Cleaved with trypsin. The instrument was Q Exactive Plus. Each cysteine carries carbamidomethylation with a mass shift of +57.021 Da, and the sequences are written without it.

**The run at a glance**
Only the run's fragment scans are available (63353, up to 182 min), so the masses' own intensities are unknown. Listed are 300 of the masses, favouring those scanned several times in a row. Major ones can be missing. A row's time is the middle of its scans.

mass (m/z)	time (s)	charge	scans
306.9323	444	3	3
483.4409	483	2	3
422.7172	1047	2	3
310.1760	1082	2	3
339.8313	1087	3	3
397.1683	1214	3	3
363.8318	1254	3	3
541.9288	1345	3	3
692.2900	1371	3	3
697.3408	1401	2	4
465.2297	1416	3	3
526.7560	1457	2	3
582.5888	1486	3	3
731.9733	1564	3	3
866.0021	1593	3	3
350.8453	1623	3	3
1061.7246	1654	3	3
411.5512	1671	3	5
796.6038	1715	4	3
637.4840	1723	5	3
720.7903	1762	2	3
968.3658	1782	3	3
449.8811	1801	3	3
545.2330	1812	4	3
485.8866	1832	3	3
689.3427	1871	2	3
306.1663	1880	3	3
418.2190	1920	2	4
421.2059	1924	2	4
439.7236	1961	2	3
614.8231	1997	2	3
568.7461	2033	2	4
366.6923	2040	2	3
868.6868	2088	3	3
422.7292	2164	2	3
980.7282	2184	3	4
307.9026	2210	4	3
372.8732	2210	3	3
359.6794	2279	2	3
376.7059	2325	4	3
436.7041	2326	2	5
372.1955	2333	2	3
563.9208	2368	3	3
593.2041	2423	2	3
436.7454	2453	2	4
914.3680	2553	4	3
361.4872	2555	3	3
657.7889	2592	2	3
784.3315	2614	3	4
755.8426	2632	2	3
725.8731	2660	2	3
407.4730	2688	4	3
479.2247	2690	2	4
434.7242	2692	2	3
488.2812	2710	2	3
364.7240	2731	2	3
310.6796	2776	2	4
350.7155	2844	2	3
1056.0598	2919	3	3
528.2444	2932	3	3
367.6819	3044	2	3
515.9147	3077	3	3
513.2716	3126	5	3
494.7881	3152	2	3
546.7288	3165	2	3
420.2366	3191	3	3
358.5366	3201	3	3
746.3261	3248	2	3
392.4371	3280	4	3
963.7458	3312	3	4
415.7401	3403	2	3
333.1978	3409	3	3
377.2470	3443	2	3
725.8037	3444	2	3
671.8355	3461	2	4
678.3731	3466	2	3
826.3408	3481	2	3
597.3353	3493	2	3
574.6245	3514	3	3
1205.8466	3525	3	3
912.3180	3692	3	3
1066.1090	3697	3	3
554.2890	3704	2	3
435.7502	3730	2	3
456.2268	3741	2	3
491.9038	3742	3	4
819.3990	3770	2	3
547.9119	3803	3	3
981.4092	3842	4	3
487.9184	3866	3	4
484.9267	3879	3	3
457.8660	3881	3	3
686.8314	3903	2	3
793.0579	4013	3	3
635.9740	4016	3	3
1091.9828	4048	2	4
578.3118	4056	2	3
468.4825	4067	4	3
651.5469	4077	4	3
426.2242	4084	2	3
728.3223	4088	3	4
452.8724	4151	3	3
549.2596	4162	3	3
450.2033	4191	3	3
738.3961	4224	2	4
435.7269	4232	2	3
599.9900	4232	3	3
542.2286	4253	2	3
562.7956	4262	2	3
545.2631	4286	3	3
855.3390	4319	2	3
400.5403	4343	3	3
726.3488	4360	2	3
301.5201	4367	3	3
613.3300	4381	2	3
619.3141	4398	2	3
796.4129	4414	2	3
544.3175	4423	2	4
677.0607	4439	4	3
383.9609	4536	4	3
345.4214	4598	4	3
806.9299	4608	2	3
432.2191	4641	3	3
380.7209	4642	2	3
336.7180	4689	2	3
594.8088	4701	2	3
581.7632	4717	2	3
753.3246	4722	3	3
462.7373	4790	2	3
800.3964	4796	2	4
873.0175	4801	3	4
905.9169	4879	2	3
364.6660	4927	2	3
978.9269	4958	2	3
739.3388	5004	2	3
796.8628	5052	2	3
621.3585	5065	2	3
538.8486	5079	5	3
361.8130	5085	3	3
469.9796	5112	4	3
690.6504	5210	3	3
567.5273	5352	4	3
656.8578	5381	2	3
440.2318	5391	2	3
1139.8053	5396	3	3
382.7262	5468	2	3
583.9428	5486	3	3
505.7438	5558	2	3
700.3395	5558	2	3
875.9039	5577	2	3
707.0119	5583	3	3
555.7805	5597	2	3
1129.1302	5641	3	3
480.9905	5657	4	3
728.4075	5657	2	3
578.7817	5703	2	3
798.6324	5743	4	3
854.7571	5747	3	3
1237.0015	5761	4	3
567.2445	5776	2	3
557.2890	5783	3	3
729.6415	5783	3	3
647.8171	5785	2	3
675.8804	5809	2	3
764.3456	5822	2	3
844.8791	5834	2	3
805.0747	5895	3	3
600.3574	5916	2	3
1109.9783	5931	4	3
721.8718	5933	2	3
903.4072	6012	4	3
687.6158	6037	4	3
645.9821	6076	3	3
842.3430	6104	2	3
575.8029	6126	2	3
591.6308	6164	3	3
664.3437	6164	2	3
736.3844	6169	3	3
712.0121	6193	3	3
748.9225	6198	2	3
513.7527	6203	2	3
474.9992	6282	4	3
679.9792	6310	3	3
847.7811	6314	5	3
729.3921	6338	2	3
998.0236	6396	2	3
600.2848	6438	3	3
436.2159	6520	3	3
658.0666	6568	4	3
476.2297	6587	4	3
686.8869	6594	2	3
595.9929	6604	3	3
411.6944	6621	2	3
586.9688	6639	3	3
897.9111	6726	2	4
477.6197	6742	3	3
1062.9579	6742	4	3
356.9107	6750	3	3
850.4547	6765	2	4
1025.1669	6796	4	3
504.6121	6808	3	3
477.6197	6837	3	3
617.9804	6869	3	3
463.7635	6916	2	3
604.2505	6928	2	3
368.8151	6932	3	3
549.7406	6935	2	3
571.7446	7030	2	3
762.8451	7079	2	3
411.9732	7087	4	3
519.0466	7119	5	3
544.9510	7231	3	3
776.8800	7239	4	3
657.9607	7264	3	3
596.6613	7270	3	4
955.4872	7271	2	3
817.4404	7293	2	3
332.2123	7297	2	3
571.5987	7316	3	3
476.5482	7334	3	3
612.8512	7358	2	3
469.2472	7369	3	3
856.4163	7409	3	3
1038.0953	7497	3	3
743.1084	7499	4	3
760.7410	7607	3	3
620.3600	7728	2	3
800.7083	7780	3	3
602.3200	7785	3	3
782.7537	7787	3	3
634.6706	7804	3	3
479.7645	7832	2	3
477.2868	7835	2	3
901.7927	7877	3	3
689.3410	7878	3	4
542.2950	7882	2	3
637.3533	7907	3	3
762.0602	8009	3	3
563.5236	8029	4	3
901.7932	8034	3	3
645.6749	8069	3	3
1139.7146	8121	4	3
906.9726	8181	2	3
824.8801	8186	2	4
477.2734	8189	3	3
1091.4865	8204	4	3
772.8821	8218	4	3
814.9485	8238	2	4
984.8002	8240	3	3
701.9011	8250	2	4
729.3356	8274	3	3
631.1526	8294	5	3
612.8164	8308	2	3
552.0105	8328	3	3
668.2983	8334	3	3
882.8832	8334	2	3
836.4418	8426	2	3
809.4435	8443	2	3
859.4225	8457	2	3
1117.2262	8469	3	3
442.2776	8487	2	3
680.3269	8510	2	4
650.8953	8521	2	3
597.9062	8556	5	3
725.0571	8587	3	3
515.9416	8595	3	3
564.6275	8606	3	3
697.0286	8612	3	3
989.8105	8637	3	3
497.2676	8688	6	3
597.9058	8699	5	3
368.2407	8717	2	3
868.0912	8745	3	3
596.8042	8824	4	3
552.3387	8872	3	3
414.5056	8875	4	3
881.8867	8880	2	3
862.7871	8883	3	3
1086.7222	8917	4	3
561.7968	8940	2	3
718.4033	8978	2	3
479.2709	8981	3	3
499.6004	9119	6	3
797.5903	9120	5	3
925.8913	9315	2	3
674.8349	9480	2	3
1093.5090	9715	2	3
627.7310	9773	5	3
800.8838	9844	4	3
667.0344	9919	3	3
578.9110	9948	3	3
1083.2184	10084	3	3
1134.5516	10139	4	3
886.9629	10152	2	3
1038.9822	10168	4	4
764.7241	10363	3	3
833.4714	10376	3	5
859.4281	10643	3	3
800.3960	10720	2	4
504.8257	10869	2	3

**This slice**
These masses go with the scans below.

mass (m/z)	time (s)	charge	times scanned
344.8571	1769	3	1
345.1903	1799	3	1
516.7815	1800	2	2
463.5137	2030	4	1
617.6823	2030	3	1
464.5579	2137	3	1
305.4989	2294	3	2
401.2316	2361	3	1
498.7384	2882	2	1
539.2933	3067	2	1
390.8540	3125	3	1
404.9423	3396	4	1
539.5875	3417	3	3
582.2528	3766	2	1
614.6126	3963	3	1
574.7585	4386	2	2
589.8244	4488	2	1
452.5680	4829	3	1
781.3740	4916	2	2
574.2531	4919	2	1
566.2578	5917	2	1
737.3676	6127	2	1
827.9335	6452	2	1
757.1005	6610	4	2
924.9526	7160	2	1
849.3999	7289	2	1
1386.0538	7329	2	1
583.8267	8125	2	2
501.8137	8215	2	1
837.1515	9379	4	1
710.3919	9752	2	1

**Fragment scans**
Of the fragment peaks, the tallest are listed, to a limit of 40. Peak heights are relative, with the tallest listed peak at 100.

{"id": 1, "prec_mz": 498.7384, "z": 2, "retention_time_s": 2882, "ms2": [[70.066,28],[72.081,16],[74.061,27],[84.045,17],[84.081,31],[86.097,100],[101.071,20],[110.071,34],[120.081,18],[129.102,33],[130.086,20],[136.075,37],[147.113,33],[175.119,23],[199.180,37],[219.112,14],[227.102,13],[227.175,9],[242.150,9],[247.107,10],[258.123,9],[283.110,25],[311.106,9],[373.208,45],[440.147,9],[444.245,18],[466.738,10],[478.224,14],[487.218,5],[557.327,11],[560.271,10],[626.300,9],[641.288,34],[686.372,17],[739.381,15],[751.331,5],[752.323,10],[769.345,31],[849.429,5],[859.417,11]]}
Plausible peptides: {"M[+15.9949]YELAPEK": "99%"}
Ion assignments: P immonium = 70.066, E-H2O immonium = 84.045, K-NH3 immonium = 84.081, L/I immonium = 86.097, y1-H2O = 129.102, y1-NH3 = 130.086, Y immonium = 136.075, y1 = 147.113, internal PE = 227.102, b2-CH4SO = 247.107, a2 = 283.110, b2 = 311.106, y3 = 373.208, b3 = 440.147, y4 = 444.245, precursor-CH4SO++ = 466.738, y5 = 557.327, b5-CH4SO = 560.271, y6 = 686.372, y7 = 849.429

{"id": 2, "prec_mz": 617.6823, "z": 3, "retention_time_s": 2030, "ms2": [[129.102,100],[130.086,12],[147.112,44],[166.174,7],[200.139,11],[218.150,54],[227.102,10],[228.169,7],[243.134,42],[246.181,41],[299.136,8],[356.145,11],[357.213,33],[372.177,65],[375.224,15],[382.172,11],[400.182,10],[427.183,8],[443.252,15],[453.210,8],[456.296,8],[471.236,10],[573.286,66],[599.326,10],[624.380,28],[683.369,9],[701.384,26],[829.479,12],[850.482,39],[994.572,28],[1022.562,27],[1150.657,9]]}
Plausible peptides: {"VSIRPAPETAKKPEEAK": "99%"}
Ion assignments: y1-H2O = 129.102, y1-NH3 = 130.086, y1 = 147.112, y2-H2O = 200.139, y2 = 218.150, internal PE = 227.102, internal PEE = 356.145, internal PEEA = 427.183, b4 = 456.296, y5 = 573.286, b6 = 624.380, y6-H2O = 683.369, y6 = 701.384, y7 = 829.479, b8 = 850.482, a10 = 994.572, b10 = 1022.562, b11 = 1150.657

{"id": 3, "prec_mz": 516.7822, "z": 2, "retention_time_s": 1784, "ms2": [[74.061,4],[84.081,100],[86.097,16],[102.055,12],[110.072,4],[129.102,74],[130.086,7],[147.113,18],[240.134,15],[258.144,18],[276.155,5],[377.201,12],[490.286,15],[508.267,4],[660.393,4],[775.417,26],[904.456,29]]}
Plausible peptides: {"KEDAVLTEK": "99%"}
Ion assignments: T immonium = 74.061, K-NH3 immonium = 84.081, L/I immonium = 86.097, E immonium = 102.055, y1-H2O = 129.102, y1-NH3 = 130.086, y1 = 147.113, b2-H2O = 240.134, b2 = 258.144, y2 = 276.155, y3 = 377.201, y4 = 490.286, precursor-NH3++ = 508.267, y6 = 660.393, y7 = 775.417, y8 = 904.456

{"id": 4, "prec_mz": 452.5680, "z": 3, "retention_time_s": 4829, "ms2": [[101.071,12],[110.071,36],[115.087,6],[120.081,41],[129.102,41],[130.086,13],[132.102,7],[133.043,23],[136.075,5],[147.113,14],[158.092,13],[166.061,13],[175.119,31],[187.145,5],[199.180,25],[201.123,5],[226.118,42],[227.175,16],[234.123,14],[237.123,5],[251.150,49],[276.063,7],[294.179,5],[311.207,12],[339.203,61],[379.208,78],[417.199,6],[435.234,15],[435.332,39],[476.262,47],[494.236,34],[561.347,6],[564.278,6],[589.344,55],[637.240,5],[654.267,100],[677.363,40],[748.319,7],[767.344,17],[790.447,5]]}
Plausible peptides: {"IHPQIICDGFR": "99%"}
Ion assignments: Q immonium = 101.071, H immonium = 110.071, F immonium = 120.081, C(cam) immonium = 133.043, y1-NH3 = 158.092, y1 = 175.119, internal II-CO = 199.180, internal PQ = 226.118, internal II = 227.175, b2 = 251.150, internal CD = 276.063, internal PQI = 339.203, y3 = 379.208, b4 = 476.262, y4 = 494.236, a5 = 561.347, b5 = 589.344, y5-NH3 = 637.240, y5 = 654.267, y6 = 767.344

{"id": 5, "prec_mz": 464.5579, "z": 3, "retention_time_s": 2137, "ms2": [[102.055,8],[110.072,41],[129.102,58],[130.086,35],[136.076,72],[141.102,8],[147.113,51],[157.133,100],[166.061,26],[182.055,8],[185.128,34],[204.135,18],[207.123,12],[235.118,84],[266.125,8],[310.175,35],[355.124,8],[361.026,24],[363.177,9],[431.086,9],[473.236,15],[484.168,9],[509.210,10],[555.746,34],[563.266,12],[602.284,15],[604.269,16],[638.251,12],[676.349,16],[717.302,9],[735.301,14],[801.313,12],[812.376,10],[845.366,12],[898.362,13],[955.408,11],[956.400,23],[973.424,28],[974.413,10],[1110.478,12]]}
Plausible peptides: {"LAPHQQDEYYK": "99%"}
Ion assignments: E immonium = 102.055, H immonium = 110.072, y1-H2O = 129.102, y1-NH3 = 130.086, Y immonium = 136.076, y1 = 147.113, a2 = 157.133, b2 = 185.128, internal PH-CO = 207.123, internal PH = 235.118, internal HQ = 266.125, y2 = 310.175, internal PHQ = 363.177, y3 = 473.236, internal HQQD = 509.210, y8++ = 555.746, y4 = 602.284, y9++ = 604.269, y5 = 717.302, internal PHQQDE = 735.301, y6 = 845.366, y7-H2O = 955.408, y7-NH3 = 956.400, y7 = 973.424, y8 = 1110.478

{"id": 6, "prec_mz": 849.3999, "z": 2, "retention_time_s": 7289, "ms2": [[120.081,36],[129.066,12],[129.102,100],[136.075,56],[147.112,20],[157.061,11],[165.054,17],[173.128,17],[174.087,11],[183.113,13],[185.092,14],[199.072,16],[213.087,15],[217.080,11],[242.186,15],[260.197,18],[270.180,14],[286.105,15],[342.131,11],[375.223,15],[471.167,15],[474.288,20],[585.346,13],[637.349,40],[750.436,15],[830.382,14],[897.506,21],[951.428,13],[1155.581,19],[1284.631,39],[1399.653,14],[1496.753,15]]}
Plausible peptides: {"NSPDEEEFLYVDIK": "99%"}
Ion assignments: F immonium = 120.081, y1-H2O = 129.102, Y immonium = 136.075, y1 = 147.112, a2 = 174.087, internal SP = 185.092, internal PD = 213.087, y2-H2O = 242.186, y2 = 260.197, internal PDE = 342.131, y3 = 375.223, internal PDEE = 471.167, y4 = 474.288, y5 = 637.349, y6 = 750.436, y7 = 897.506, y9 = 1155.581, y10 = 1284.631, y11 = 1399.653

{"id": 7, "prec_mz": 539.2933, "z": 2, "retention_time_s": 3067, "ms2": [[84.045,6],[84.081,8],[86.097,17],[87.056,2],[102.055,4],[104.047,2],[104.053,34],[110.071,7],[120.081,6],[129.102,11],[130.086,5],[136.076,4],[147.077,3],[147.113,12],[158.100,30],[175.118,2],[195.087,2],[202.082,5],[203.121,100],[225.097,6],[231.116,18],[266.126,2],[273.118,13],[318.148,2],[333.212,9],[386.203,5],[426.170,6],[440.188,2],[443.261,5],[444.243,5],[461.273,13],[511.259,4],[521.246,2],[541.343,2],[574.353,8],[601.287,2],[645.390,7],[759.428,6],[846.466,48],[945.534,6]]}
Plausible peptides: {"MVSNAIQSVK with an M+1 precursor": "99%"}
Ion assignments: Q-NH3 immonium = 84.045, K-NH3 immonium = 84.081, L/I immonium = 86.097, N immonium = 87.056, M immonium = 104.053, y1-H2O = 129.102, y1-NH3 = 130.086, y1 = 147.113, internal SN = 202.082, a2 = 203.121, b2 = 231.116, internal SNA = 273.118, b3 = 318.148, y3 = 333.212, internal SNAI = 386.203, y4-H2O = 443.261, y4-NH3 = 444.243, y4 = 461.273, y5 = 574.353, y6 = 645.390, y7 = 759.428, y8 = 846.466, y9 = 945.534

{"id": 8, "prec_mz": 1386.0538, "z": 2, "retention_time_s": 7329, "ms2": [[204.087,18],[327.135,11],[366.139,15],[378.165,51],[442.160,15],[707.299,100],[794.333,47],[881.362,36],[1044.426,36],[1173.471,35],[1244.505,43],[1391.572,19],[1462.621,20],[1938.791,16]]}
Plausible peptides: {"VYDYYETDEMAFAEYSSPCSTDK": "90%"}
Ion assignments: internal YY = 327.135, b3 = 378.165, internal YDY = 442.160, y6 = 707.299, y7 = 794.333, y8 = 881.362, y9 = 1044.426, y10 = 1173.471, y11 = 1244.505, y12 = 1391.572, y13 = 1462.621

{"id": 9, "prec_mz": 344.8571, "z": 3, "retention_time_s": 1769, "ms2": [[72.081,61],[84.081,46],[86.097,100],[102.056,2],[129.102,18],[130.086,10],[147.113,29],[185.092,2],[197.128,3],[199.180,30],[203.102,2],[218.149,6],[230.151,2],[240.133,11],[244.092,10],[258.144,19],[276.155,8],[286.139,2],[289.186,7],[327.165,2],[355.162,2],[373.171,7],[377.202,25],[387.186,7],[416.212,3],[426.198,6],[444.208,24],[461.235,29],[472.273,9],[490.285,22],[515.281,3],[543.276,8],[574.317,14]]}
Same neutral mass as scan 3, at another charge and at about the same time. Recurring here: that scan's b2, y1, y2, y3 and y4.
Plausible peptides: {"KEDAVLTEK": "99%"}
Ion assignments: V immonium = 72.081, K-NH3 immonium = 84.081, L/I immonium = 86.097, E immonium = 102.056, y1-H2O = 129.102, y1-NH3 = 130.086, y1 = 147.113, a2 = 230.151, b2-H2O = 240.133, b2 = 258.144, y2 = 276.155, internal DAV = 286.139, b3-H2O = 355.162, b3 = 373.171, y3 = 377.202, a4 = 416.212, b4-H2O = 426.198, b4 = 444.208, y4-H2O = 472.273, y4 = 490.285, a5 = 515.281, b5 = 543.276

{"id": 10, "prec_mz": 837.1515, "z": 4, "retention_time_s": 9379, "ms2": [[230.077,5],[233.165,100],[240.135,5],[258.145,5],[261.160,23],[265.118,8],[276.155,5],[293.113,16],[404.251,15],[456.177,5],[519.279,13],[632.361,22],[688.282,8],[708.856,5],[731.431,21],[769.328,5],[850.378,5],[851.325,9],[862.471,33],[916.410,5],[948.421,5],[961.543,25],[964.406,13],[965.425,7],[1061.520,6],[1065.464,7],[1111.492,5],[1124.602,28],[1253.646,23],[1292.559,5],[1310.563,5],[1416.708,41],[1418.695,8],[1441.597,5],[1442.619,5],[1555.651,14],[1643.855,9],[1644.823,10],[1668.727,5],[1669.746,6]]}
Plausible peptides: {"FINDYGTHYITSGTMGGIYEYVMVLDKEK with an M+1 precursor": "98%"}
Ion assignments: internal ND = 230.077, a2 = 233.165, y2-H2O = 258.145, b2 = 261.160, internal YE-CO = 265.118, y2 = 276.155, internal YE = 293.113, y3 = 404.251, internal YEY = 456.177, y4 = 519.279, y5 = 632.361, y11++ = 708.856, y6 = 731.431, y7 = 862.471, b8 = 948.421, y8 = 961.543, b9 = 1111.492, y9 = 1124.602, y10 = 1253.646, y11 = 1416.708

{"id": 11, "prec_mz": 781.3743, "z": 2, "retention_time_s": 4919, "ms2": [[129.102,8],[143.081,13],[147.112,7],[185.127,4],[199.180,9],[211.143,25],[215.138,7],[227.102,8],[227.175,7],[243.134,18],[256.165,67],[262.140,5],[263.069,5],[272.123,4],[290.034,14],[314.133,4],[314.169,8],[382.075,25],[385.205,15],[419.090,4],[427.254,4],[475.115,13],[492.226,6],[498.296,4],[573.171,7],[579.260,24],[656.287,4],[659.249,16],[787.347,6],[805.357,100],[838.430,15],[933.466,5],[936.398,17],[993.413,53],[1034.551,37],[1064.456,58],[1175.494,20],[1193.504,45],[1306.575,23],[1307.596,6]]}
Plausible peptides: {"AALLEAGMPESTEDK": "99%"}
Ion assignments: y1-H2O = 129.102, b2 = 143.081, y1 = 147.112, internal AL = 185.127, internal LL-CO = 199.180, internal LE-CO = 215.138, internal PE = 227.102, internal LL = 227.175, internal LE = 243.134, b3 = 256.165, y2 = 262.140, internal PES = 314.133, internal LEA = 314.169, internal ALLE = 427.254, y4 = 492.226, b5 = 498.296, y5 = 579.260, internal PESTED = 659.249, y7-H2O = 787.347, y7 = 805.357, y8 = 936.398, y9 = 993.413, y10 = 1064.456, y11-H2O = 1175.494, y11 = 1193.504, y12 = 1306.575

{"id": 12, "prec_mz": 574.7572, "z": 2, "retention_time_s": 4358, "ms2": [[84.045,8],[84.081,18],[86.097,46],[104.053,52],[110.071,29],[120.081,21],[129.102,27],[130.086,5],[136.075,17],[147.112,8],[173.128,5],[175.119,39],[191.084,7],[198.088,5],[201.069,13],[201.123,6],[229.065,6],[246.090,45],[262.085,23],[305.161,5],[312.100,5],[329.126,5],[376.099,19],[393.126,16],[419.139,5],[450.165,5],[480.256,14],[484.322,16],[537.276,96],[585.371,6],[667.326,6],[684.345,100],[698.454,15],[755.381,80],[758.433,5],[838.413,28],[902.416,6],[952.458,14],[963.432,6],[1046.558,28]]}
Plausible peptides: {"MNM[+15.9949]AFGGTFR with an M+1 precursor": "99%"}
Ion assignments: M immonium = 104.053, F immonium = 120.081, y1 = 175.119, b2-NH3 = 229.065, b2 = 246.090, internal NM[+15.9949] = 262.085, y2-NH3 = 305.161, b3-CH4SO = 329.126, b3-NH3 = 376.099, b3 = 393.126, y4 = 480.256, y5 = 537.276, y6 = 684.345, y7 = 755.381, y8-CH4SO = 838.413, y8 = 902.416, y9-CH4SO = 952.458

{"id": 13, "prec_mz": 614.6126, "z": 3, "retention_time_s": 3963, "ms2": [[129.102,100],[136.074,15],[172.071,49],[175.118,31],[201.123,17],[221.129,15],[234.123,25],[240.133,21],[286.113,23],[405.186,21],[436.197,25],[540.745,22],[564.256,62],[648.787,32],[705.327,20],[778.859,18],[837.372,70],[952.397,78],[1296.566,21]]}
Plausible peptides: {"GNNFISEKDCLQTCR": "99%"}
Ion assignments: b2 = 172.071, y1 = 175.118, internal IS = 201.123, b3 = 286.113, y3 = 436.197, y8++ = 540.745, y4 = 564.256, y10++ = 648.787, y11++ = 705.327, y12++ = 778.859, y6 = 837.372, y7 = 952.397, y10 = 1296.566

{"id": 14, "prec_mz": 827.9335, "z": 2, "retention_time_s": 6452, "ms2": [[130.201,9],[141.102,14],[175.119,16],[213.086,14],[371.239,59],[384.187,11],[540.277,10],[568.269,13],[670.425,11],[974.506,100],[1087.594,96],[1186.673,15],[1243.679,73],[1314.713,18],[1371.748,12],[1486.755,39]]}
Plausible peptides: {"APN[+0.9840]GAGVLGSCSLVPVR": "90%"}
Ion assignments: a2 = 141.102, y1 = 175.119, internal PN[+0.9840] = 213.086, y3 = 371.239, a7 = 540.277, b7 = 568.269, y6 = 670.425, y9 = 974.506, y10 = 1087.594, y11 = 1186.673, y12 = 1243.679, y13 = 1314.713, y14 = 1371.748, y15 = 1486.755

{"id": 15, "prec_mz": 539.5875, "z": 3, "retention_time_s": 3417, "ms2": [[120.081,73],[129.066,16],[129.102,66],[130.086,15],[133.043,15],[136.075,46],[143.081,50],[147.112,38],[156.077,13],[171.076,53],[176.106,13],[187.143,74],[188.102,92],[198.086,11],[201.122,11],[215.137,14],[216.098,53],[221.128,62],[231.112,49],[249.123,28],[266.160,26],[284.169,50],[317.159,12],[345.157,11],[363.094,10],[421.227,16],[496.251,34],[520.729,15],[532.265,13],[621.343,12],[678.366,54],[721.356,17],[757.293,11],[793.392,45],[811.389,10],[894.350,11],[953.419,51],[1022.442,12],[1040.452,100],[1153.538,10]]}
Plausible peptides: {"NTFTLSCDGSLHHK": "99%"}
Ion assignments: F immonium = 120.081, y1-H2O = 129.102, y1-NH3 = 130.086, C(cam) immonium = 133.043, y1 = 147.112, internal TL-CO = 187.143, a2 = 188.102, b2-H2O = 198.086, internal LS = 201.122, internal TL = 215.137, b2 = 216.098, internal TF-CO = 221.128, internal TF-H2O = 231.112, internal TF = 249.123, y2-H2O = 266.160, y2 = 284.169, b3-H2O = 345.157, internal SCD = 363.094, y3 = 421.227, y9++ = 520.729, y5 = 621.343, y6 = 678.366, y7 = 793.392, y8 = 953.419, y9-H2O = 1022.442, y9 = 1040.452, y10 = 1153.538

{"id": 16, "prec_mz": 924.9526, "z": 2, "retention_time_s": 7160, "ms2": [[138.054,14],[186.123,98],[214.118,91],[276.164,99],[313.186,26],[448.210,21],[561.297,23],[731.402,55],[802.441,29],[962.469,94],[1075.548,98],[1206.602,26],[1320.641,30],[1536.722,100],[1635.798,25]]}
Plausible peptides: {"NVVSENMLCAGIIGDTR": "99%"}
Ion assignments: a2 = 186.123, b2 = 214.118, y2 = 276.164, b3 = 313.186, y4 = 448.210, y5 = 561.297, y7 = 731.402, y8 = 802.441, y9 = 962.469, y10 = 1075.548, y11 = 1206.602, y12 = 1320.641, y14 = 1536.722, y15 = 1635.798

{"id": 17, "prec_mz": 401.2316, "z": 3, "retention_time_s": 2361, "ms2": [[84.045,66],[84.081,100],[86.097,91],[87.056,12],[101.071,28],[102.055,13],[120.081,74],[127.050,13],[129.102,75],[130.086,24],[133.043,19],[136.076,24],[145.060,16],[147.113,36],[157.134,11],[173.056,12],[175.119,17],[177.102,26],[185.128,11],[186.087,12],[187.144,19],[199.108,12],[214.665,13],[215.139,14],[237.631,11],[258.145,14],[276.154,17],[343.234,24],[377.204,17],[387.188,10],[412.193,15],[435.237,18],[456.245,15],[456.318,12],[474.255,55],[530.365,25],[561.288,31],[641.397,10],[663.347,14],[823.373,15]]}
Plausible peptides: {"KITIGQSPTEK": "99%"}
Ion assignments: E-H2O immonium = 84.045, K-NH3 immonium = 84.081, L/I immonium = 86.097, Q immonium = 101.071, E immonium = 102.055, y1-H2O = 129.102, y1-NH3 = 130.086, y1 = 147.113, y4++ = 237.631, y2-H2O = 258.145, y2 = 276.154, b3 = 343.234, y3 = 377.204, y4-H2O = 456.245, b4 = 456.318, y4 = 474.255, y5 = 561.288, b6 = 641.397

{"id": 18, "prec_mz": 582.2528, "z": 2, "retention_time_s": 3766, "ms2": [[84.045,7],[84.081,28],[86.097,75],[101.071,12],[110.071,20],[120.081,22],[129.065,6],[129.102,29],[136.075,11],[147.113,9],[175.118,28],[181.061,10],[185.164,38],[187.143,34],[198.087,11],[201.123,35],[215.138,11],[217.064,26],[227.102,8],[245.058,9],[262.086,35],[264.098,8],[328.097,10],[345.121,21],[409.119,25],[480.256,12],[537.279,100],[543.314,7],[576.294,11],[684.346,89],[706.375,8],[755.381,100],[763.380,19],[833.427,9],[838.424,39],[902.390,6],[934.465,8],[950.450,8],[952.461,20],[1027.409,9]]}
Plausible peptides: {"M[+15.9949]NM[+15.9949]AFGGTFR": "99%"}
Ion assignments: F immonium = 120.081, y1 = 175.118, b2-CH4SO = 198.087, b2-NH3 = 245.058, b2 = 262.086, b3-CH4SO = 345.121, b3 = 409.119, y4 = 480.256, y5 = 537.279, y6 = 684.346, y7 = 755.381, y8-CH4SO = 838.424, y9-CH4SO = 952.461

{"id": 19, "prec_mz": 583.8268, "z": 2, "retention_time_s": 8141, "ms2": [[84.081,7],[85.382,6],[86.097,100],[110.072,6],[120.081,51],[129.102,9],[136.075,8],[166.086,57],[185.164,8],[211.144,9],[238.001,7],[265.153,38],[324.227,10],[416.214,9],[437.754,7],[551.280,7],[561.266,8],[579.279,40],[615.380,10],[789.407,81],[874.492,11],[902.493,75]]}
Plausible peptides: {"TGEKYPLIVF": "99%"}
Ion assignments: K-NH3 immonium = 84.081, L/I immonium = 86.097, F immonium = 120.081, Y immonium = 136.075, y1 = 166.086, internal PL = 211.144, y2 = 265.153, internal PLI = 324.227, b4 = 416.214, a5 = 551.280, b5-H2O = 561.266, b5 = 579.279, b7 = 789.407, b8 = 902.493

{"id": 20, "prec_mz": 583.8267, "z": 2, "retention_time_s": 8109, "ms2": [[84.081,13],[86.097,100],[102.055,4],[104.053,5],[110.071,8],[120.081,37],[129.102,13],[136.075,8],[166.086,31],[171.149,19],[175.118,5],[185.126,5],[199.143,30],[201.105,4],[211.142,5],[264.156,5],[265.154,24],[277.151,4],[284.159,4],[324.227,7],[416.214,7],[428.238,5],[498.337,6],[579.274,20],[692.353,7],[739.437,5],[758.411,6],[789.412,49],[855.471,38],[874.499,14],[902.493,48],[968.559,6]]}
The same precursor as scan 19. Recurring here: scan 19's b4, b5, b7, b8, y1 and y2.
Plausible peptides: {"TGEKYPLIVF": "99%"}
Ion assignments: K-NH3 immonium = 84.081, L/I immonium = 86.097, E immonium = 102.055, F immonium = 120.081, Y immonium = 136.075, y1 = 166.086, internal PL = 211.142, y2 = 265.154, internal PLI = 324.227, b4 = 416.214, b5 = 579.274, b7 = 789.412, a8 = 874.499, b8 = 902.493

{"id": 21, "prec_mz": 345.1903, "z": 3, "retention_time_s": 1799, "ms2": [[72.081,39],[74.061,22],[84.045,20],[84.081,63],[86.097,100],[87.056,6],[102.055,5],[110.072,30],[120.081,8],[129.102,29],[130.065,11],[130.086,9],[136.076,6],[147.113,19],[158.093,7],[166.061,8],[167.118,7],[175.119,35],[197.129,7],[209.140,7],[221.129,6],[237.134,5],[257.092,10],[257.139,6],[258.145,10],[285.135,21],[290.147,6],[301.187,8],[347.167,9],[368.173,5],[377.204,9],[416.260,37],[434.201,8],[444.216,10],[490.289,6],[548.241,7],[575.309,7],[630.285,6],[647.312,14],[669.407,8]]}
Plausible peptides: {"KEDAVLTEK with an M+1 precursor": "95%"}
Ion assignments: V immonium = 72.081, y1++ = 74.061, E-H2O immonium = 84.045, K-NH3 immonium = 84.081, L/I immonium = 86.097, E immonium = 102.055, y1-H2O = 129.102, y1-NH3 = 130.086, y1 = 147.113, y4-NH3++ = 237.134, b2 = 258.145, y3 = 377.204, b4 = 444.216, y4 = 490.289

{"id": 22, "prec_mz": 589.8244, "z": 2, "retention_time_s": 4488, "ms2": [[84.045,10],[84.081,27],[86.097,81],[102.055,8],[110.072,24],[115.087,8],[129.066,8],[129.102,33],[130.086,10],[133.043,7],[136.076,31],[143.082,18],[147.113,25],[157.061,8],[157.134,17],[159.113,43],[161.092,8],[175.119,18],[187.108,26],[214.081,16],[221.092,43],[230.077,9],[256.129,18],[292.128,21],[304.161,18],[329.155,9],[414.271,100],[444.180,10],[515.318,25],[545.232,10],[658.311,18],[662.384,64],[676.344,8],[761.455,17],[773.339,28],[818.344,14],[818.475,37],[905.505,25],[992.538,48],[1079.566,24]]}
Plausible peptides: {"VSSSGVFTPGIK": "99%"}
Ion assignments: K-NH3 immonium = 84.081, L/I immonium = 86.097, y1-H2O = 129.102, y1-NH3 = 130.086, y1 = 147.113, a2 = 159.113, b2 = 187.108, b3-H2O = 256.129, y4 = 414.271, y5 = 515.318, y6 = 662.384, y7 = 761.455, y8 = 818.475, y9 = 905.505, y10 = 992.538, y11 = 1079.566

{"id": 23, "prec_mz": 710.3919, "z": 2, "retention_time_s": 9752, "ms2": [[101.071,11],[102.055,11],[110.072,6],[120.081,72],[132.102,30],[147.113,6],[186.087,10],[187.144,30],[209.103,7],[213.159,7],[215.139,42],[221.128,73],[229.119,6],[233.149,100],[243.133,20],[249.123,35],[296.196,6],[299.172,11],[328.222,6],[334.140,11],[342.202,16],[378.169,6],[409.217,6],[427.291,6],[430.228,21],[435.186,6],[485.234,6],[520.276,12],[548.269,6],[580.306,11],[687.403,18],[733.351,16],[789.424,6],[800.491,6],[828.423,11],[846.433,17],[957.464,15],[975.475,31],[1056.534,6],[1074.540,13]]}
Plausible peptides: {"TFEGLGQLEVLTL": "99%"}
Ion assignments: Q immonium = 101.071, E immonium = 102.055, F immonium = 120.081, y1 = 132.102, internal GQ = 186.087, internal VL = 213.159, y2-H2O = 215.139, a2 = 221.128, internal EV = 229.119, y2 = 233.149, internal LE = 243.133, b2 = 249.123, internal LGQ = 299.172, y3-H2O = 328.222, internal FEG = 334.140, internal LEV = 342.202, b3 = 378.169, y4-H2O = 427.291, b4 = 435.186, a5 = 520.276, b5 = 548.269, b7 = 733.351, b8-H2O = 828.423, b8 = 846.433, b9-H2O = 957.464, b9 = 975.475, b10-H2O = 1056.534, b10 = 1074.540

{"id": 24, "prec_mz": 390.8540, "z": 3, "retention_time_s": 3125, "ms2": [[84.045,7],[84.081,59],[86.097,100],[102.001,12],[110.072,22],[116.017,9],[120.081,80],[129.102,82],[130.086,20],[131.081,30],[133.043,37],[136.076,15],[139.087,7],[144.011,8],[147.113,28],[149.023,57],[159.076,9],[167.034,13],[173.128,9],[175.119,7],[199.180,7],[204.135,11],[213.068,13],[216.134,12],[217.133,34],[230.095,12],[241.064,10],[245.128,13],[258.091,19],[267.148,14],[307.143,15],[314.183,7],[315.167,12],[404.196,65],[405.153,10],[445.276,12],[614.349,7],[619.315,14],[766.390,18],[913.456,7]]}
Plausible peptides: {"CPFFSKPCK": "99%"}
Ion assignments: K-NH3 immonium = 84.081, F immonium = 120.081, y1-H2O = 129.102, y1-NH3 = 130.086, a1 = 133.043, y1 = 147.113, a2 = 230.095, b2 = 258.091, y2 = 307.143, y3 = 404.196, b3 = 405.153, y5 = 619.315, y6 = 766.390, y7 = 913.456

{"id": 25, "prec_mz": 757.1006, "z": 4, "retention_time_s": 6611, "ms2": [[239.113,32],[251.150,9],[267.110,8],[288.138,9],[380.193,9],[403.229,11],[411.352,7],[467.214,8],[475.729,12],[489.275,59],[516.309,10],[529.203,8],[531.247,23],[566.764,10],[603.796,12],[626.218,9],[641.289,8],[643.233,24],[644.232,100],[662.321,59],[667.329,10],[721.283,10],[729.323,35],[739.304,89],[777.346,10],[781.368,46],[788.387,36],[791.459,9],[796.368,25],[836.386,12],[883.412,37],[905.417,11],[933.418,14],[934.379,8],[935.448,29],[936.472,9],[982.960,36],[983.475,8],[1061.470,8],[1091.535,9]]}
Plausible peptides: {"GVMEHLEHQAQGFPEEFRDSPDVTNR": "90%"}
Ion assignments: b3 = 288.138, internal EHL = 380.193, b8++ = 467.214, y4 = 489.275, b9++ = 531.247, b10++ = 566.764, y10++ = 603.796, b6 = 667.329, b14++ = 781.368, y7 = 788.387, b7 = 796.368, y15++ = 883.412, b8 = 933.418, y17++ = 982.960, b9 = 1061.470

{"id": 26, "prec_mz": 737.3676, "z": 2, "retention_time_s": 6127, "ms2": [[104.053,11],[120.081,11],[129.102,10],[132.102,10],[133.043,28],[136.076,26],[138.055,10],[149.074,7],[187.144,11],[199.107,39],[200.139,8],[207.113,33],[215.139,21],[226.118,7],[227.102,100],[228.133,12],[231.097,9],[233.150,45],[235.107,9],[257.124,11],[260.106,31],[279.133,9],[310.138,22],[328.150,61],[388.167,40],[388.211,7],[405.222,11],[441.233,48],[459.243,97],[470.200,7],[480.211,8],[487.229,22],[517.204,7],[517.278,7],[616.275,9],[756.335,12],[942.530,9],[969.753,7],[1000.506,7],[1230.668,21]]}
Plausible peptides: {"MQQVEASLQPETL": "99%"}
Ion assignments: M immonium = 104.053, y1 = 132.102, internal PE-CO = 199.107, internal QV-CO = 200.139, y2-H2O = 215.139, internal QP = 226.118, internal PE = 227.102, internal QV = 228.133, internal ET = 231.097, y2 = 233.150, internal QQ = 257.124, b2 = 260.106, internal PET-H2O = 310.138, internal PET = 328.150, b3 = 388.167, y4-H2O = 441.233, y4 = 459.243, b4-NH3 = 470.200, b4 = 487.229, b5 = 616.275, b7-H2O = 756.335

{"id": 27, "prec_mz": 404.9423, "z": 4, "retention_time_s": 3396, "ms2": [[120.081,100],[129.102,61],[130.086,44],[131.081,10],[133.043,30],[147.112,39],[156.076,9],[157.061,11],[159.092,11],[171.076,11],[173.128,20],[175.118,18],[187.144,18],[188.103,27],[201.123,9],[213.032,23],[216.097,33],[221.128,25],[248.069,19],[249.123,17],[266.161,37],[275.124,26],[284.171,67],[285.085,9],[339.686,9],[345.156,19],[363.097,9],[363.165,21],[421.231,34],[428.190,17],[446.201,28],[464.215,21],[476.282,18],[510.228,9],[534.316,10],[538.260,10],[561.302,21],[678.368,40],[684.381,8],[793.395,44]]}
Same neutral mass as scan 15, in a different charge state and at about the same time. Shared peaks include that scan's b2, y1, y2, y3, y6 and y7.
Plausible peptides: {"NTFTLSCDGSLHHK": "99%"}
Ion assignments: F immonium = 120.081, y1-H2O = 129.102, y1-NH3 = 130.086, C(cam) immonium = 133.043, y1 = 147.112, internal LS-CO = 173.128, a2 = 188.103, internal LS = 201.123, b2 = 216.097, internal TF-CO = 221.128, internal SC = 248.069, internal TF = 249.123, y2-H2O = 266.161, internal HH = 275.124, y2 = 284.171, y6++ = 339.686, b3-H2O = 345.156, internal SCD = 363.097, b3 = 363.165, y3 = 421.231, b4-H2O = 446.201, b4 = 464.215, y4 = 534.316, y6 = 678.368, y7 = 793.395

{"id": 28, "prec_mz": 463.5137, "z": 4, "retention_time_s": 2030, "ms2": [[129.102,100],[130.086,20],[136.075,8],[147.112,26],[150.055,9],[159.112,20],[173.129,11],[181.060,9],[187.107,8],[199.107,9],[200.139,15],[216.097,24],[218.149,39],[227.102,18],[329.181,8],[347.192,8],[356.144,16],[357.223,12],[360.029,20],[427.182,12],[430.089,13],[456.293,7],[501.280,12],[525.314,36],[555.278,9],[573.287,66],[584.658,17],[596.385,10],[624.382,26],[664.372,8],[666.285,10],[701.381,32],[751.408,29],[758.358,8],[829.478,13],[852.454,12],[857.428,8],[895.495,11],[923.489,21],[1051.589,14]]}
The same neutral mass as scan 2, at another charge and at about the same time. Recurring here: that scan's b4, b6, y1, y2, y5, y6 and y7.
Plausible peptides: {"VSIRPAPETAKKPEEAK": "99%"}
Ion assignments: y1-H2O = 129.102, y1-NH3 = 130.086, y1 = 147.112, a2 = 159.112, b2 = 187.107, internal PE-CO = 199.107, y2-H2O = 200.139, y2 = 218.149, internal PE = 227.102, y3-H2O = 329.181, y3 = 347.192, internal PEE = 356.144, internal SIR = 357.223, internal PEEA = 427.182, b4 = 456.293, y9++ = 501.280, y5-H2O = 555.278, y5 = 573.287, y16+++ = 584.658, a6 = 596.385, b6 = 624.382, y6 = 701.381, y7 = 829.478

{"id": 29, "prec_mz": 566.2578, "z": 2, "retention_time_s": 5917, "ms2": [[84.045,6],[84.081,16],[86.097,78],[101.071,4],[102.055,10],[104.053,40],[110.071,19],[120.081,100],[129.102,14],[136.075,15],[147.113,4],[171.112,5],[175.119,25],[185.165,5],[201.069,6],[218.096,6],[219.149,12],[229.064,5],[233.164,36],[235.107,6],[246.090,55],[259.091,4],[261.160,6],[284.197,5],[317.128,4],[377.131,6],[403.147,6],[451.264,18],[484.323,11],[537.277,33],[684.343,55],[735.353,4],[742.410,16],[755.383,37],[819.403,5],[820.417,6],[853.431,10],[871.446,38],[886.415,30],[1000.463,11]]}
Compared with scan 18, the neutral mass is about 31.99 Da lighter. Recurring here: scan 18's y1, y5, y6 and y7. Shifted by that mass: scan 18's b3 to 377.131.
Plausible peptides: {"MNMAFGGTFR": "99%"}
Ion assignments: M immonium = 104.053, F immonium = 120.081, y1 = 175.119, a2 = 218.096, b2-NH3 = 229.064, b2 = 246.090, internal NMA = 317.128, b3 = 377.131, y5 = 537.277, y6 = 684.343, y7 = 755.383, y8 = 886.415, y9 = 1000.463

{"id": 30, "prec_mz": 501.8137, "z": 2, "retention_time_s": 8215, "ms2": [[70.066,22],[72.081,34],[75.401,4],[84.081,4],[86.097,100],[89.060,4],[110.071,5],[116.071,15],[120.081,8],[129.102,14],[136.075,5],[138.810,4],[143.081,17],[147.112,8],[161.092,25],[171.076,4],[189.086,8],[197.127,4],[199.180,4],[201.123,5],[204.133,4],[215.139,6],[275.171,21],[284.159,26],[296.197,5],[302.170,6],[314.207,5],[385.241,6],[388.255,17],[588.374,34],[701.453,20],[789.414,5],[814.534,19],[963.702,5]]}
Plausible peptides: {"STLLSILAGK": "99%"}
Ion assignments: K-NH3 immonium = 84.081, L/I immonium = 86.097, y1-H2O = 129.102, y1 = 147.112, a2 = 161.092, b2-H2O = 171.076, b2 = 189.086, internal TL-H2O = 197.127, internal LS = 201.123, y2 = 204.133, internal TL = 215.139, y3 = 275.171, b3-H2O = 284.159, internal LLS-H2O = 296.197, b3 = 302.170, internal LLS = 314.207, internal SILA = 385.241, y4 = 388.255, y6 = 588.374, y7 = 701.453, y8 = 814.534

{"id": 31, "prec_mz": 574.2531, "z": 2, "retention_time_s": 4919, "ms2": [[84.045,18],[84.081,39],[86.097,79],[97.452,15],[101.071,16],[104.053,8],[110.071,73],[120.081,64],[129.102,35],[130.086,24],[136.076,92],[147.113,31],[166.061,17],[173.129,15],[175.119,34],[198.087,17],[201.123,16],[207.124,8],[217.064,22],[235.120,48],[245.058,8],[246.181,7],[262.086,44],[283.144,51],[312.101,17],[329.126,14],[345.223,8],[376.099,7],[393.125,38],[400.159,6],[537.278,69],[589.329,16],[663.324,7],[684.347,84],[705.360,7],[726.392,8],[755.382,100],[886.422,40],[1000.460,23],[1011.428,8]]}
Against scan 18, the neutral mass is about 16.00 Da lighter. Shared peaks include that scan's b2, y1, y5, y6 and y7. Moved by the same mass: scan 18's b3 to 393.125.
Plausible peptides: {"M[+15.9949]NMAFGGTFR": "99%"}
Ion assignments: M immonium = 104.053, F immonium = 120.081, y1 = 175.119, b2-CH4SO = 198.087, b2-NH3 = 245.058, b2 = 262.086, b3-CH4SO = 329.126, b3-NH3 = 376.099, b3 = 393.125, y5 = 537.278, y6 = 684.347, y7 = 755.382, y8 = 886.422, y9 = 1000.460

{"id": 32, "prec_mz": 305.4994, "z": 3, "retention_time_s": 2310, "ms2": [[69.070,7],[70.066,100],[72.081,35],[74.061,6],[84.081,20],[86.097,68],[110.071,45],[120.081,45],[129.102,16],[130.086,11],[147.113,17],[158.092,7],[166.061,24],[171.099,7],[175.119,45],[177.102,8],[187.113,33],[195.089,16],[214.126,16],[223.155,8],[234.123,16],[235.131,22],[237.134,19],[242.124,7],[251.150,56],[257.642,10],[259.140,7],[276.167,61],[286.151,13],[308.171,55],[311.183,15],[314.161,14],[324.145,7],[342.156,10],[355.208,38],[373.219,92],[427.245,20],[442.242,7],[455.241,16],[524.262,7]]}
Plausible peptides: {"IHGFSPTR": "99%"}
Ion assignments: P immonium = 70.066, T immonium = 74.061, L/I immonium = 86.097, H immonium = 110.071, F immonium = 120.081, y1-NH3 = 158.092, y1 = 175.119, y3++ = 187.113, internal HG = 195.089, a2 = 223.155, b2 = 251.150, y2-NH3 = 259.140, y2 = 276.167, b3 = 308.171, internal HGF = 342.156, y3-H2O = 355.208, y3 = 373.219, a4 = 427.245, y4-H2O = 442.242, b4 = 455.241, b5-H2O = 524.262

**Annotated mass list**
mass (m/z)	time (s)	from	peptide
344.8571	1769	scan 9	KEDAVLTEK
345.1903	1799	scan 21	KEDAVLTEK with an M+1 precursor
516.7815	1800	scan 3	KEDAVLTEK
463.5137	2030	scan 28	VSIRPAPETAKKPEEAK
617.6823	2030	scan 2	VSIRPAPETAKKPEEAK
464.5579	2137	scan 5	LAPHQQDEYYK
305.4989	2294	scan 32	IHGFSPTR
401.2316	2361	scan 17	KITIGQSPTEK
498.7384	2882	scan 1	M[+15.9949]YELAPEK
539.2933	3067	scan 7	MVSNAIQSVK with an M+1 precursor
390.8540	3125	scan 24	CPFFSKPCK
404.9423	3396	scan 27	NTFTLSCDGSLHHK
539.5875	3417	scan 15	NTFTLSCDGSLHHK
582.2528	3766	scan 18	M[+15.9949]NM[+15.9949]AFGGTFR
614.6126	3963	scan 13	GNNFISEKDCLQTCR
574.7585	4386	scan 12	MNM[+15.9949]AFGGTFR with an M+1 precursor
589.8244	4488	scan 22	VSSSGVFTPGIK
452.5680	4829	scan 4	IHPQIICDGFR
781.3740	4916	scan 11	AALLEAGMPESTEDK
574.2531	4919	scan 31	M[+15.9949]NMAFGGTFR
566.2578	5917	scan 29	MNMAFGGTFR
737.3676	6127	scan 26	MQQVEASLQPETL
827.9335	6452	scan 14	APN[+0.9840]GAGVLGSCSLVPVR
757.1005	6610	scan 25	GVMEHLEHQAQGFPEEFRDSPDVTNR
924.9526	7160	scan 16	NVVSENMLCAGIIGDTR
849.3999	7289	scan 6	NSPDEEEFLYVDIK
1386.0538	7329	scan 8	VYDYYETDEMAFAEYSSPCSTDK
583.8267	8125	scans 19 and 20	TGEKYPLIVF
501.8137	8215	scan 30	STLLSILAGK
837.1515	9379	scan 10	FINDYGTHYITSGTMGGIYEYVMVLDKEK with an M+1 precursor
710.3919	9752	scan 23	TFEGLGQLEVLTL